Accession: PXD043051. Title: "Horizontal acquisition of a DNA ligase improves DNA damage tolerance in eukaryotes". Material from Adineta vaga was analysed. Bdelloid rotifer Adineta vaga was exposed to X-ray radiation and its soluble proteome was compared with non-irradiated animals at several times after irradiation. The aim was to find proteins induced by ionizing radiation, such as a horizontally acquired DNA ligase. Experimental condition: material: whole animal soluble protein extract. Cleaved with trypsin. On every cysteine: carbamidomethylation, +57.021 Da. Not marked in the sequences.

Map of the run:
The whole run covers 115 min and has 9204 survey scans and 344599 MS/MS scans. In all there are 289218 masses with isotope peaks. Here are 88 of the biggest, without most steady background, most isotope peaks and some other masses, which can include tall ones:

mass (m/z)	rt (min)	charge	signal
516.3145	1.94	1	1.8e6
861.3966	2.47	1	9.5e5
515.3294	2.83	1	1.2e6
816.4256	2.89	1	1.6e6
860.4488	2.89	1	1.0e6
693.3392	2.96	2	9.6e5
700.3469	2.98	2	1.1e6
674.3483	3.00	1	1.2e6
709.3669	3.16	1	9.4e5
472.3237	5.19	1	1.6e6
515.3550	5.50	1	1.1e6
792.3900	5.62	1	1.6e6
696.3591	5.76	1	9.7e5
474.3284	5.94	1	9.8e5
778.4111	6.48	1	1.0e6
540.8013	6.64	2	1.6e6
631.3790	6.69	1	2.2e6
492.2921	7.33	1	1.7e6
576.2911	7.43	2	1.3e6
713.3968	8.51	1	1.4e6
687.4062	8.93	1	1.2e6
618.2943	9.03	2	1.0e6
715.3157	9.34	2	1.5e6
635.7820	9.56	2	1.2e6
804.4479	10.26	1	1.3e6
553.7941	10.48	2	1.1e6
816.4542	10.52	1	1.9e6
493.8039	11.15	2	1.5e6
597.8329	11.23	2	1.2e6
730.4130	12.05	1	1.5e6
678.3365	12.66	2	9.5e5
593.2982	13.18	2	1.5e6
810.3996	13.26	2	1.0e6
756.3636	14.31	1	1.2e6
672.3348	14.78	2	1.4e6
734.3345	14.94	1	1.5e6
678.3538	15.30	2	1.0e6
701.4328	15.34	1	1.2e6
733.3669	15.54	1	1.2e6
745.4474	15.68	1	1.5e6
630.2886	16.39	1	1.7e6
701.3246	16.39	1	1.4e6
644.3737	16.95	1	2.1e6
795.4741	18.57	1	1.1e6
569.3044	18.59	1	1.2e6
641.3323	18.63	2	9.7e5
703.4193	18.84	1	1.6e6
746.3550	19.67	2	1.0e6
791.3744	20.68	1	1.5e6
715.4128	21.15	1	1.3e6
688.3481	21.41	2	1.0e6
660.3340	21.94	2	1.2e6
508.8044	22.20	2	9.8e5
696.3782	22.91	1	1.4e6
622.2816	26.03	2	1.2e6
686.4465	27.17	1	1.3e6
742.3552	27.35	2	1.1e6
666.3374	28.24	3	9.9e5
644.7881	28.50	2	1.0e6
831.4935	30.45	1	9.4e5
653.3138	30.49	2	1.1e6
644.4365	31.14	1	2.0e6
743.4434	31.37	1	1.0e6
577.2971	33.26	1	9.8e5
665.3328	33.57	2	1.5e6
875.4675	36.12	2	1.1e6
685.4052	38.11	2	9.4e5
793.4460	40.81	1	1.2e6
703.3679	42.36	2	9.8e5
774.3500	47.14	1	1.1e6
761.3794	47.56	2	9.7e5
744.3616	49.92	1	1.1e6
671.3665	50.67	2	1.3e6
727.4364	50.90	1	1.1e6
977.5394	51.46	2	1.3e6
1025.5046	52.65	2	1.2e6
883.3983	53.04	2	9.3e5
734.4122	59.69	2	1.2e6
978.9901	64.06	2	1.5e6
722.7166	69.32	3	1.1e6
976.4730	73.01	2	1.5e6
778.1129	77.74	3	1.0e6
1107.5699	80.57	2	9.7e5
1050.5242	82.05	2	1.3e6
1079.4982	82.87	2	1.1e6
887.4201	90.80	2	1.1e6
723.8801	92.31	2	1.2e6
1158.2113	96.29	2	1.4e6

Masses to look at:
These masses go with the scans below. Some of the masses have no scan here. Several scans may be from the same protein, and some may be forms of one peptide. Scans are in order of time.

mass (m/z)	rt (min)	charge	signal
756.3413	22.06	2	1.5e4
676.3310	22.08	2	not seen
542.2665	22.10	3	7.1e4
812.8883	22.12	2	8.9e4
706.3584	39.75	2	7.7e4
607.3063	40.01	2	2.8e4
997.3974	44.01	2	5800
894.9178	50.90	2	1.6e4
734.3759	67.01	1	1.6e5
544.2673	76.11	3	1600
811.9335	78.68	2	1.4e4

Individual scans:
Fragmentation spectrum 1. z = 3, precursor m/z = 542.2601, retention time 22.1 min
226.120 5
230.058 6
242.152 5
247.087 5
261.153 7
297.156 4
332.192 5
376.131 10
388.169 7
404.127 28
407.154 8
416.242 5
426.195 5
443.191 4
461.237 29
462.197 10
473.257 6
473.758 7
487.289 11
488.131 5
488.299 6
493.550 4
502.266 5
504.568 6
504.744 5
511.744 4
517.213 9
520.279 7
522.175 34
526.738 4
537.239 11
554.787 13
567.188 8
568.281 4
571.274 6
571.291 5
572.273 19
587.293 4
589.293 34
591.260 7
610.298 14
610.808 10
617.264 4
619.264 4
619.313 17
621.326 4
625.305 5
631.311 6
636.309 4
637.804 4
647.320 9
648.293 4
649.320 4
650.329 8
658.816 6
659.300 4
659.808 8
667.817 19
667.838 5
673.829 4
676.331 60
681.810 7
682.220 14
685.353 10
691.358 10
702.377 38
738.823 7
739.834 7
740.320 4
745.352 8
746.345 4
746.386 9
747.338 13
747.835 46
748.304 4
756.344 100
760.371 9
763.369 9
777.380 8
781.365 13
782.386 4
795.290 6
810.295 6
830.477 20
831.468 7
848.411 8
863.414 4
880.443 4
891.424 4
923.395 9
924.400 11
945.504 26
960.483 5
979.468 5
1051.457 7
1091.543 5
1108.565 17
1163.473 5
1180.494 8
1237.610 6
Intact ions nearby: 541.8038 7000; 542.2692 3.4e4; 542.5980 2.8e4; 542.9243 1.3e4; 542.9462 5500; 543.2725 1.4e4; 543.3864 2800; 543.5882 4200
Candidate peptides:
1) ICNEYDKIQEANK [very high]
Protein: Acyl carrier protein (JYZ213_LOCUS10408, A0A813ZCS9, Adineta steineri)
Annotated peaks: 242.152: internal-IQ; 261.153: y2; 332.192: y3; 388.169: b3; 404.127: internal-CNE; 407.154: internal-NEY; 443.191: internal-QEAN; 461.237: y4; 462.197: b7++; 473.257: y8++; 504.568: y12+++; 517.213: b4; 520.279: internal-YDKI; 554.787: y9++; 567.188: internal-CNEY; 571.291: y5-H2O; 572.273: y5-NH3; 589.293: y5; 610.298: y10-H2O++; 619.313: y10++; 667.817: y11-NH3++; 676.331: y11++; 685.353: y6-NH3; 702.377: y6; 739.834: b12++; 747.338: y12-H2O++; 747.835: y12-NH3++; 756.344: y12++; 795.290: b6; 830.477: y7; 923.395: b7; 945.504: y8; 1091.543: y9-NH3; 1108.565: y9; 1237.610: y10

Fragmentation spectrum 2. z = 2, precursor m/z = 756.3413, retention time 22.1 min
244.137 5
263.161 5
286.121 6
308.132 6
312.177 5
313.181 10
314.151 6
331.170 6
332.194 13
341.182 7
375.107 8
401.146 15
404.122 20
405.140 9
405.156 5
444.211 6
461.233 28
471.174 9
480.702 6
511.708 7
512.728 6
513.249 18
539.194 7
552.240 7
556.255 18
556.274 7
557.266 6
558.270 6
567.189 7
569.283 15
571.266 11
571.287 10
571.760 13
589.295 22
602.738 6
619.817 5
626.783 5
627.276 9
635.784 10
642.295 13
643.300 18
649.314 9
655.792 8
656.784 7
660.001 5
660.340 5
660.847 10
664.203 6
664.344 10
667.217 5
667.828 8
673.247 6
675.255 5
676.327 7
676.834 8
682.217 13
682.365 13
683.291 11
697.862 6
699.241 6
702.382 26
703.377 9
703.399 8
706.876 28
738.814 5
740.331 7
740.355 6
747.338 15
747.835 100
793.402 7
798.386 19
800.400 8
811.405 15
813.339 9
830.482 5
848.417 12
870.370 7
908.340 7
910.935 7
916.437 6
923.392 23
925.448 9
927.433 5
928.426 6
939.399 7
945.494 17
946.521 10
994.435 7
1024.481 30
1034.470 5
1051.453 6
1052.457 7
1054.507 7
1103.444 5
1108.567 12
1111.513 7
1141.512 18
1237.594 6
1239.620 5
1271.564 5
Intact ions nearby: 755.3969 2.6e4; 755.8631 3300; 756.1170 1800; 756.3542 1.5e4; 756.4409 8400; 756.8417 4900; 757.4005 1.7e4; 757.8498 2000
Compared with scan 1, the neutral mass is about 113.09 Da lighter. Recurring here: that scan's y4, y5, y6, y7, y8, y9, y10 and y11++. Moved by the same mass, divided by the ion's charge: that scan's b4 to 404.122 (b3 here), b12++ to 683.291 (b11++ here).
Candidate peptides:
1) CNEYDKIQEANK [very high]
Protein: Acyl carrier protein (JYZ213_LOCUS10408, A0A813ZCS9, Adineta steineri)
Annotated peaks: 332.194: y3; 404.122: b3; 444.211: y4-NH3; 461.233: y4; 539.194: a4; 567.189: b4; 571.287: y5-H2O; 589.295: y5; 664.203: b5-H2O; 667.828: y11-NH3++; 676.327: y11++; 676.834: y11++ iso1; 682.217: b5; 683.291: b11++; 702.382: y6; 747.338: p-H2O++; 747.835: p-NH3++; 830.482: y7; 923.392: b7; 945.494: y8; 1051.453: b8; 1052.457: b8 iso1; 1108.567: y9; 1237.594: y10

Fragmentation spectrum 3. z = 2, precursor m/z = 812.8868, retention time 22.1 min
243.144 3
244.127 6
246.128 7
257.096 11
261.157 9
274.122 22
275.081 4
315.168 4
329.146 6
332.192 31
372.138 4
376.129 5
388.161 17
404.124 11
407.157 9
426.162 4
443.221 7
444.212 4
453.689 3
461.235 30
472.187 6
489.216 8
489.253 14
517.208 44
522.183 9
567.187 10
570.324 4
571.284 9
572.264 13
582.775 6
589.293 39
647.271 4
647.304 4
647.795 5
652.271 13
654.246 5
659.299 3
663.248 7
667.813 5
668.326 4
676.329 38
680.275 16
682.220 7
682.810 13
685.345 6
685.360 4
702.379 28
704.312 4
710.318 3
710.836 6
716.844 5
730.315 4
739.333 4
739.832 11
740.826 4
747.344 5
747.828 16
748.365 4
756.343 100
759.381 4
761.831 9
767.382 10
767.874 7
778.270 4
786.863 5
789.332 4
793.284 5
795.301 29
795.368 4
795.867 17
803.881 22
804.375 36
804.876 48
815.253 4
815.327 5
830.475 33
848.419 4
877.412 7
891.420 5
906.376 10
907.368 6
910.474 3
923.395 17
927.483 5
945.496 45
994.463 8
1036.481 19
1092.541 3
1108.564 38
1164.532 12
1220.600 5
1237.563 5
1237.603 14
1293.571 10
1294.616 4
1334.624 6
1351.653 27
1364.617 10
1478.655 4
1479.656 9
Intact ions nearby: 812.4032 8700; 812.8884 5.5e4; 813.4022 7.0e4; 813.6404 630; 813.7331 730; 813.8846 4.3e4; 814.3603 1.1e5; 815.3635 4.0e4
Same neutral mass as scan 1, in a different charge state and at about the same time. Shared peaks include that scan's y5, y6, y7, y8, y9, y10, y11++ and y12++.
Candidate peptides:
1) ICNEYDKIQEANK [very high]
Protein: Acyl carrier protein (JYZ213_LOCUS10408, A0A813ZCS9, Adineta steineri)
Annotated peaks: 243.144: y2-H2O; 244.127: y2-NH3; 246.128: a2; 261.157: y2; 274.122: b2; 275.081: internal-CN; 315.168: y3-NH3; 329.146: internal-QEA; 332.192: y3; 388.161: b3; 404.124: internal-CNE; 407.157: internal-NEY; 443.221: y4-H2O; 444.212: y4-NH3; 453.689: b7-NH3++; 461.235: y4; 489.216: a4; 517.208: b4; 522.183: internal-NEYD; 567.187: internal-CNEY; 571.284: y5-H2O; 572.264: y5-NH3; 582.775: b9++; 589.293: y5; 647.304: b10++; 663.248: b5-NH3; 667.813: y11-NH3++; 676.329: y11++; 680.275: b5; 682.810: b11++; 685.345: y6-NH3; 702.379: y6; 739.832: b12++; 747.344: y12-H2O++; 747.828: y12-NH3++; 756.343: y12++; 778.270: b6-NH3; 795.301: b6; 803.881: p-H2O++; 804.375: p-NH3++; 804.876: p-NH3++ iso1; 830.475: y7; 906.376: b7-NH3; 923.395: b7; 927.483: y8-H2O; 945.496: y8; 1036.481: b8; 1108.564: y9; 1164.532: b9; 1220.600: y10-NH3; 1237.603: y10; 1293.571: b10; 1334.624: y11-NH3; 1351.653: y11; 1364.617: b11; 1478.655: b12

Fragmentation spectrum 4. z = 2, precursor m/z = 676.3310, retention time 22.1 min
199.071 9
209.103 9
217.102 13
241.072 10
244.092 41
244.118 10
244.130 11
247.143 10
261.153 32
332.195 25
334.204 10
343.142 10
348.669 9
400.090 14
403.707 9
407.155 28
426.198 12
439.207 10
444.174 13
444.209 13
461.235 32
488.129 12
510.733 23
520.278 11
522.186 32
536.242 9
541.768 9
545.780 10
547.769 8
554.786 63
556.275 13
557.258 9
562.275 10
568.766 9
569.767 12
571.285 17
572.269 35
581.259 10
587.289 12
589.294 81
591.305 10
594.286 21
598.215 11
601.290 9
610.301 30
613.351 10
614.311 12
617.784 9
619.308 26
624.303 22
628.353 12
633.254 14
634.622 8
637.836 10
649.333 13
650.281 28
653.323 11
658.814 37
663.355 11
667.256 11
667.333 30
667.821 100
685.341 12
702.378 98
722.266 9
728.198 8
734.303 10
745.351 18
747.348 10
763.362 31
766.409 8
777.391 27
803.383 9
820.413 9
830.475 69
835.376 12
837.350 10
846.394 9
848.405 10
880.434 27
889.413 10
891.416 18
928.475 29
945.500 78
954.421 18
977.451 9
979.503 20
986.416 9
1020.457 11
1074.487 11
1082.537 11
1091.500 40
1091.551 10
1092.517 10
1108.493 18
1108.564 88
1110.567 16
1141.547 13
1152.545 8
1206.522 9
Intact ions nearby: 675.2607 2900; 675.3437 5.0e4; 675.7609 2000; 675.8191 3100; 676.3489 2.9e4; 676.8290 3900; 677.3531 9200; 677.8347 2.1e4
Against scan 2, this peptide measures about 160.02 Da lighter. Shared peaks include scan 2's y3, y4, y5, y6, y7, y8 and y9. Shifted by that mass: scan 2's b5 to 522.186 (b4 here), b7 to 763.362 (b6 here), b8 to 891.416 (b7 here).
Candidate peptides:
1) NEYDKIQEANK [very high]
Protein: Acyl carrier protein (JYZ213_LOCUS10408, A0A813ZCS9, Adineta steineri)
Annotated peaks: 244.092: b2; 244.130: y2-NH3; 261.153: y2; 332.195: y3; 407.155: b3; 444.209: y4-NH3; 461.235: y4; 510.733: b8++; 520.278: internal-YDKI; 522.186: b4; 545.780: y9-H2O++; 554.786: y9++; 571.285: y5-H2O; 572.269: y5-NH3; 589.294: y5; 610.301: y10-H2O++; 619.308: y10++; 633.254: b5-NH3; 650.281: b5; 667.333: p-H2O++; 667.821: p-NH3++; 685.341: y6-NH3; 702.378: y6; 745.351: b6-H2O; 763.362: b6; 830.475: y7; 891.416: b7; 928.475: y8-NH3; 945.500: y8; 1020.457: b8; 1074.487: b9-NH3; 1091.500: b9; 1091.551: y9-NH3; 1108.564: y9

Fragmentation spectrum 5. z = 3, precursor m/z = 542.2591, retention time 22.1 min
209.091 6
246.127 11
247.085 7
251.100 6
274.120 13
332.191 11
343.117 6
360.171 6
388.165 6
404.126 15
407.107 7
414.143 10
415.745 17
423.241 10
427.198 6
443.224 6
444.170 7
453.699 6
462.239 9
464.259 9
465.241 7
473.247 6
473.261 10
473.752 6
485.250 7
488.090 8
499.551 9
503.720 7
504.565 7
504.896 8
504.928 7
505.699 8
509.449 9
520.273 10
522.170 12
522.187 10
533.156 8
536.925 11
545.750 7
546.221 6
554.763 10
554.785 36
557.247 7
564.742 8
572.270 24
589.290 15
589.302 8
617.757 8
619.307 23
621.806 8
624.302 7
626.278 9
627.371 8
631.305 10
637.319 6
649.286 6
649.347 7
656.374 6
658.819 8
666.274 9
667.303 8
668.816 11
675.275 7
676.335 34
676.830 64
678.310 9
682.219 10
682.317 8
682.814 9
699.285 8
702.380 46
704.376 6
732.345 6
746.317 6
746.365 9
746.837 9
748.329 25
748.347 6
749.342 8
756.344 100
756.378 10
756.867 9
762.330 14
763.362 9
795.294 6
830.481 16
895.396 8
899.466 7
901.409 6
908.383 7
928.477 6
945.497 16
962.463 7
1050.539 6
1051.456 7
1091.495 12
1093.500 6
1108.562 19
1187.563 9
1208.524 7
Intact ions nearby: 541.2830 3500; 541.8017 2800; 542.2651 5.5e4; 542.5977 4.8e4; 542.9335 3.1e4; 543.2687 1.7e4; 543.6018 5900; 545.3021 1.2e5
Same precursor as scan 1 and at about the same time. Recurring here: scan 1's y8, y8++, y9, y9++, y10++, y11++, y12++ and y12+++.
Candidate peptides:
1) ICNEYDKIQEANK [very high]
Protein: Acyl carrier protein (JYZ213_LOCUS10408, A0A813ZCS9, Adineta steineri)
Annotated peaks: 246.127: a2; 274.120: b2; 332.191: y3; 360.171: a3; 388.165: b3; 404.126: internal-CNE; 415.745: y7++; 443.224: y4-H2O; 473.247: y8++; 473.752: y8++ iso1; 504.565: y12+++; 504.896: y12+++ iso1; 520.273: internal-YDKI; 522.187: internal-NEYD; 554.785: y9++; 572.270: y5-NH3; 589.290: y5; 619.307: y10++; 676.335: y11++; 682.814: b11++; 702.380: y6; 756.344: y12++; 795.294: b6; 830.481: y7; 928.477: y8-NH3; 945.497: y8; 1108.562: y9

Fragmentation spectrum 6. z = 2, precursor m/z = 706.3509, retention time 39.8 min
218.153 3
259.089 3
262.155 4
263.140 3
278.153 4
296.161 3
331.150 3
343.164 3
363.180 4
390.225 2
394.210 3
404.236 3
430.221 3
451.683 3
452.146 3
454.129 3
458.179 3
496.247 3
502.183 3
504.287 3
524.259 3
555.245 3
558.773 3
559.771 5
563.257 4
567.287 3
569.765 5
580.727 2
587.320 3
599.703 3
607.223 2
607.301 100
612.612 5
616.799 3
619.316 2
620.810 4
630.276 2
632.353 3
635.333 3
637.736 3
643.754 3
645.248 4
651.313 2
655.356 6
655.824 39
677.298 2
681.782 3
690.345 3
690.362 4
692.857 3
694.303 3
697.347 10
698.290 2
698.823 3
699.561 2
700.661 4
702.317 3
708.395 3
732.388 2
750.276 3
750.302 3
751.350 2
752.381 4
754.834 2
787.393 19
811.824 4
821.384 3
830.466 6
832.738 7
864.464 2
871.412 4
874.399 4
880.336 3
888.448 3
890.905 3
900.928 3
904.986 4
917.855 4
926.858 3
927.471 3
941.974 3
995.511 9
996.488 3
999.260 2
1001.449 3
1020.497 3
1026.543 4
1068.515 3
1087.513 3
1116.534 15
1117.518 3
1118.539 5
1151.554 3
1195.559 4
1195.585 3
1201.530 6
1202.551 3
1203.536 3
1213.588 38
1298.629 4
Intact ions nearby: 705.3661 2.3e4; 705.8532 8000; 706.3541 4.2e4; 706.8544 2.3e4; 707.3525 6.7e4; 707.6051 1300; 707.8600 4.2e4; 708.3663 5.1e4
Candidate peptides:
1) TPPPMTPADIESR [very high]
Protein: Acyl carrier protein (JYZ213_LOCUS10408, A0A813ZCS9, Adineta steineri)
Annotated peaks: 262.155: y2; 278.153: b3-H2O; 296.161: b3; 504.287: y4; 524.259: b5; 558.773: y10++; 607.301: y11++; 619.316: y5; 655.824: y12++; 690.345: y6; 697.347: p-H2O++; 787.393: y7; 871.412: y8-NH3; 888.448: y8; 1116.534: y10; 1195.585: y11-H2O; 1213.588: y11

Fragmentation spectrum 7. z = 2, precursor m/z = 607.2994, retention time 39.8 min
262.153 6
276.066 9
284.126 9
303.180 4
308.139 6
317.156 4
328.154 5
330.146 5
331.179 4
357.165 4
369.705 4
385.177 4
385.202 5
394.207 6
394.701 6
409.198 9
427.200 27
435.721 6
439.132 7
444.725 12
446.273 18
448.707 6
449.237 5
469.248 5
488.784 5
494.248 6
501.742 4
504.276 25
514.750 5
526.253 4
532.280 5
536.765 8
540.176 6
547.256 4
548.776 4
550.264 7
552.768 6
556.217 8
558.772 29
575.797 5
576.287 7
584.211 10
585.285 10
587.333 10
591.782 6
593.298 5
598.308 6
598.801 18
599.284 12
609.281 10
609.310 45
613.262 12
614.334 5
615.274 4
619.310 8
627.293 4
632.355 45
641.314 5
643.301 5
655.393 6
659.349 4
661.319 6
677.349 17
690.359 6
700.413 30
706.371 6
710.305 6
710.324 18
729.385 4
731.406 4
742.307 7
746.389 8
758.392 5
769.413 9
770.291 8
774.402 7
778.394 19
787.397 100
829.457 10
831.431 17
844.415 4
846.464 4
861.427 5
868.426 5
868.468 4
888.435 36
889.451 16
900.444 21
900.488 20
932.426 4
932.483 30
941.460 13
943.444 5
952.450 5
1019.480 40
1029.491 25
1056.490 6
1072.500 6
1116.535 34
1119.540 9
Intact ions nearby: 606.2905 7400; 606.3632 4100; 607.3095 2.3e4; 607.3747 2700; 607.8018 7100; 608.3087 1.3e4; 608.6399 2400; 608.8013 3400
Against scan 6, the neutral mass is about 198.10 Da lighter. Recurring here: scan 6's y2, y4, y5, y7, y8, y10 and y10++.
Candidate peptides:
1) PPMTPADIESR [very high]
Protein: Acyl carrier protein (JYZ213_LOCUS10408, A0A813ZCS9, Adineta steineri)
Annotated peaks: 262.153: y2; 284.126: internal-PAD; 308.139: b3-H2O; 330.146: internal-PMT; 385.202: y7-H2O++; 394.207: y7++; 409.198: b4-H2O; 427.200: b4; 435.721: y8-H2O++; 444.725: y8++; 501.742: y9-NH3++; 504.276: y4; 526.253: internal-PADIE; 550.264: y10-NH3++; 558.772: y10++; 613.262: internal-PMTPAD; 619.310: y5; 710.324: b7; 787.397: y7; 888.435: y8; 952.450: b9; 1019.480: y9; 1116.535: y10

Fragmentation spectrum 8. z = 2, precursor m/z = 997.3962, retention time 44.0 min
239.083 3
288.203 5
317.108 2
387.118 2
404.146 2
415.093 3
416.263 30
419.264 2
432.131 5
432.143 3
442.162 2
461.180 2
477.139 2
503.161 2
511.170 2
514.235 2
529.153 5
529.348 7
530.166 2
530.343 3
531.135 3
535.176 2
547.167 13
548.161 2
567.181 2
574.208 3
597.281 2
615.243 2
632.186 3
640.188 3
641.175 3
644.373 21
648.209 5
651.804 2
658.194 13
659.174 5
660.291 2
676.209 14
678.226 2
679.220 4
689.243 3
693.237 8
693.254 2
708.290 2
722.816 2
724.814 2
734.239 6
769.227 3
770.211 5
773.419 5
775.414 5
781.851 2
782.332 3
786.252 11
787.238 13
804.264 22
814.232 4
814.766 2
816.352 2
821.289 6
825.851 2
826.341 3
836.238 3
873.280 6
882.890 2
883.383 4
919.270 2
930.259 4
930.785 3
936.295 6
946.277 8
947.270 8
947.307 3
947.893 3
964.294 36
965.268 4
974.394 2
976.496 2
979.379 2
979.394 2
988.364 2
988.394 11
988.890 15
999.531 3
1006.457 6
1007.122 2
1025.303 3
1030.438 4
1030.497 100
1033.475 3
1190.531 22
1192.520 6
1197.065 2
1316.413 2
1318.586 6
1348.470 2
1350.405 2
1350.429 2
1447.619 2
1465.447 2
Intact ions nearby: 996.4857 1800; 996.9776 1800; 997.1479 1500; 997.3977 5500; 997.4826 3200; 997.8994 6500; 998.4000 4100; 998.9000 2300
Candidate peptides:
1) DDNSDEQCPCEDIQIR [very high]
Protein: Uncharacterized protein (EDS130_LOCUS31512, A0A815EX37, Adineta ricciae)
Annotated peaks: 288.203: y2; 317.108: a3; 416.263: y3; 432.131: b4; 529.153: b5-H2O; 529.348: y4; 547.167: b5; 615.243: internal-PCEDI; 644.373: y5; 648.209: a6; 658.194: b6-H2O; 659.174: b6-NH3; 676.209: b6; 773.419: y6; 786.252: b7-H2O; 787.238: b7-NH3; 804.264: b7; 816.352: y13-H2O++; 936.295: a8; 946.277: b8-H2O; 947.270: b8-NH3; 964.294: b8; 988.394: p-H2O++; 988.890: p-NH3++; 1030.497: y8; 1190.531: y9; 1318.586: y10; 1350.429: b11; 1447.619: y11; 1465.447: b12

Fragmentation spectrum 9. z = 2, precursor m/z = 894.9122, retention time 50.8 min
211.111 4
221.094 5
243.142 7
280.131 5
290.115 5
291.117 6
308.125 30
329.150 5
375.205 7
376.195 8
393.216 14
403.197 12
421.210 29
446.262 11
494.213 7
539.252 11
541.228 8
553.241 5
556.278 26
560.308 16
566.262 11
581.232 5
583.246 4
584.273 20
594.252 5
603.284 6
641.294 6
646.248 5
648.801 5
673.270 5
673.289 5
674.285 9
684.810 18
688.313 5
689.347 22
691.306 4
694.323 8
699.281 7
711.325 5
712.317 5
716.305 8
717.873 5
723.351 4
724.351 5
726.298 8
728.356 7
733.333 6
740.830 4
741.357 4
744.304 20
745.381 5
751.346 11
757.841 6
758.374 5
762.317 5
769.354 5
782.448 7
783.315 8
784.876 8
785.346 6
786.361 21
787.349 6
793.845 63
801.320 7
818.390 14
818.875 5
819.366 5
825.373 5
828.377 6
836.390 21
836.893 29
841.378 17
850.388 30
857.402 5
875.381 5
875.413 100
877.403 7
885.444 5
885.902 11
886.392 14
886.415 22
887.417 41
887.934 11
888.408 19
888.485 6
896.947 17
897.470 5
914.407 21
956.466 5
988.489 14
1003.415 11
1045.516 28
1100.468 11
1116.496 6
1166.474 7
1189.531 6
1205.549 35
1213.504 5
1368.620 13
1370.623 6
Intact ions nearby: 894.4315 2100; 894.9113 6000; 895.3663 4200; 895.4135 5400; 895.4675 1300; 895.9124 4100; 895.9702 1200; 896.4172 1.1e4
Candidate peptides:
1) YGSLYCGIGEENKDLA [very high]
Protein: Radial spoke head protein 9 homolog (EDS130_LOCUS26303, A0A814M0Z3, Adineta ricciae)
Annotated peaks: 221.094: b2; 280.131: a3; 290.115: b3-H2O; 308.125: b3; 393.216: a4; 403.197: b4-H2O; 421.210: b4; 446.262: y4; 556.278: a5; 560.308: y5; 566.262: b5-H2O; 584.273: b5; 603.284: y11++; 684.810: y12++; 689.347: y6; 716.305: a6; 726.298: b6-H2O; 741.357: y13++; 744.304: b6; 783.315: b7-H2O; 784.876: y14++; 793.845: b14++; 801.320: b7; 818.390: y7; 841.378: b15-H2O++; 850.388: b15++; 857.402: y8-H2O; 875.413: y8; 885.902: p-H2O++; 886.392: p-NH3++; 886.415: a8; 914.407: b8; 988.489: y9; 1045.516: y10; 1100.468: b10; 1205.549: y11; 1368.620: y12

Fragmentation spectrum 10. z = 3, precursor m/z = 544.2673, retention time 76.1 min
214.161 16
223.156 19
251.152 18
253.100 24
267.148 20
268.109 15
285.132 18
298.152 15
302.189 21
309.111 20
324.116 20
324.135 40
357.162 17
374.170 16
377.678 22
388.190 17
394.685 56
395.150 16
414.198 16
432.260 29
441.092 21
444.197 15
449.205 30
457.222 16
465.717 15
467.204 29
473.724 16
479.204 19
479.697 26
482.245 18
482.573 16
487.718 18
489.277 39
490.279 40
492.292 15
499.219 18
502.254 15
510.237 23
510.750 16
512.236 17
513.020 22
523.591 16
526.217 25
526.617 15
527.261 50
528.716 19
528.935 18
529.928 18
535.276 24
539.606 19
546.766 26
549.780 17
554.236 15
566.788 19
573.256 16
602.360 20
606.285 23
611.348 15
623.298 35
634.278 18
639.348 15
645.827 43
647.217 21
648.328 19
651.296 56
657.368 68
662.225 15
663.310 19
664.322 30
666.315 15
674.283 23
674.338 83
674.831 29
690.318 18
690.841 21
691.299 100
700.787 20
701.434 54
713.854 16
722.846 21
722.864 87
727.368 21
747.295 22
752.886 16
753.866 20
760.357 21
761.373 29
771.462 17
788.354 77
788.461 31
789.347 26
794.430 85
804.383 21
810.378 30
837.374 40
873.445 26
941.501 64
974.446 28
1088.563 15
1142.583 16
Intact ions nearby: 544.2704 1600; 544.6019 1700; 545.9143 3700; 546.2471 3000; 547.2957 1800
Candidate peptides:
1) WPGMAFFHIPGTNR [very high]
Protein: Radial spoke head protein 9 homolog (EDS130_LOCUS26303, A0A814M0Z3, Adineta ricciae)
Annotated peaks: 357.162: internal-PGMA; 482.245: y13+++; 487.718: b8++; 527.261: y5-NH3; 639.348: y6-H2O; 645.827: y11++; 651.296: internal-PGMAFF; 657.368: y6; 674.338: y12++; 690.318: b6; 713.854: y13-H2O++; 722.864: y13++; 794.430: y7; 837.374: b7; 941.501: y8; 974.446: b8; 1088.563: y9; 1142.583: y10-NH3

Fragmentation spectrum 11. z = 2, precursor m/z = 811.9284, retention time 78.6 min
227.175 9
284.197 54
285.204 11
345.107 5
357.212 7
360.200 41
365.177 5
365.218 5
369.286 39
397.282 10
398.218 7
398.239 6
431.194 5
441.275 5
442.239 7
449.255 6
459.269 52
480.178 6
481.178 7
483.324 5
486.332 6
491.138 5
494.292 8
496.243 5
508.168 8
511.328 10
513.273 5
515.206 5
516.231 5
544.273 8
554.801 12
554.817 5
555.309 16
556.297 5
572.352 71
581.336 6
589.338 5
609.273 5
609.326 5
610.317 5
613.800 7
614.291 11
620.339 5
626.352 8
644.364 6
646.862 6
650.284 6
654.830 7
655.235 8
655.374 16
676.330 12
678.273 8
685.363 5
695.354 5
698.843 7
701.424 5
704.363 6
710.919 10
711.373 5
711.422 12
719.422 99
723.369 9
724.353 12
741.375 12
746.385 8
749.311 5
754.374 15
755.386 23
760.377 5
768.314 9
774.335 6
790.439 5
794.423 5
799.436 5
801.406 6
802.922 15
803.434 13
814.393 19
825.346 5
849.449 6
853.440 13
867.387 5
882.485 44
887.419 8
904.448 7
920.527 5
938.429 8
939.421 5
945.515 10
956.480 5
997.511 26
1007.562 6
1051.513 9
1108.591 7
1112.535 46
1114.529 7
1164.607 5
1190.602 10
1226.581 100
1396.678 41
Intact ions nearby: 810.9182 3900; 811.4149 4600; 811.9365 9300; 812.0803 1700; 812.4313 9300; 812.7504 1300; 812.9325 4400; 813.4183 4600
Candidate peptides:
1) ILGINDDYFIVQGR [very high]
Protein: Radial spoke head protein 9 homolog (EDS130_LOCUS26303, A0A814M0Z3, Adineta ricciae)
Annotated peaks: 227.175: b2; 284.197: b3; 345.107: internal-NDD; 360.200: y3; 369.286: a4; 397.282: b4; 398.239: internal-LGIN; 442.239: y4-NH3; 459.269: y4; 494.292: b5-NH3; 508.168: internal-NDDY; 511.328: b5; 572.352: y5; 609.326: b6-NH3; 613.800: y10++; 626.352: b6; 698.843: y12++; 719.422: y6; 723.369: b7-H2O; 724.353: b7-NH3; 741.375: b7; 746.385: y13-H2O++; 755.386: y13++; 802.922: p-H2O++; 882.485: y7; 887.419: b8-NH3; 904.448: b8; 997.511: y8; 1051.513: b9; 1112.535: y9; 1164.607: b10; 1226.581: y10; 1396.678: y12

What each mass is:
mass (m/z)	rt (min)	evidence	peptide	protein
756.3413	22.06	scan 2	CNEYDKIQEANK	Acyl carrier protein (A0A813ZCS9)
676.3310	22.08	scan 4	NEYDKIQEANK	Acyl carrier protein (A0A813ZCS9)
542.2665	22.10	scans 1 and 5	ICNEYDKIQEANK	Acyl carrier protein (A0A813ZCS9)
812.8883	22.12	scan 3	ICNEYDKIQEANK	Acyl carrier protein (A0A813ZCS9)
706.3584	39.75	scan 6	TPPPMTPADIESR	Acyl carrier protein (A0A813ZCS9)
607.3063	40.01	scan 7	PPMTPADIESR	Acyl carrier protein (A0A813ZCS9)
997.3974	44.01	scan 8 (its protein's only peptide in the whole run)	DDNSDEQCPCEDIQIR	Uncharacterized protein (A0A815EX37) (rests on one peptide)
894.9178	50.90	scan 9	YGSLYCGIGEENKDLA	Radial spoke head protein 9 homolog (A0A814M0Z3)
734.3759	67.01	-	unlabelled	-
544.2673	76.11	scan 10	WPGMAFFHIPGTNR	Radial spoke head protein 9 homolog (A0A814M0Z3)
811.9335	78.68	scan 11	ILGINDDYFIVQGR	Radial spoke head protein 9 homolog (A0A814M0Z3)

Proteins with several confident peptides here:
- Scans 1, 2, 3, 4, 5, 6 and 7: 5 peptides of Acyl carrier protein (JYZ213_LOCUS10408, A0A813ZCS9, Adineta steineri). These scans cover residues 67-79 and 83-95 of its 412 residues.
- Scans 9, 10 and 11: 3 peptides of Radial spoke head protein 9 homolog (EDS130_LOCUS26303, A0A814M0Z3, Adineta ricciae). These scans cover residues 52-65 and 262-291 of its 294 residues.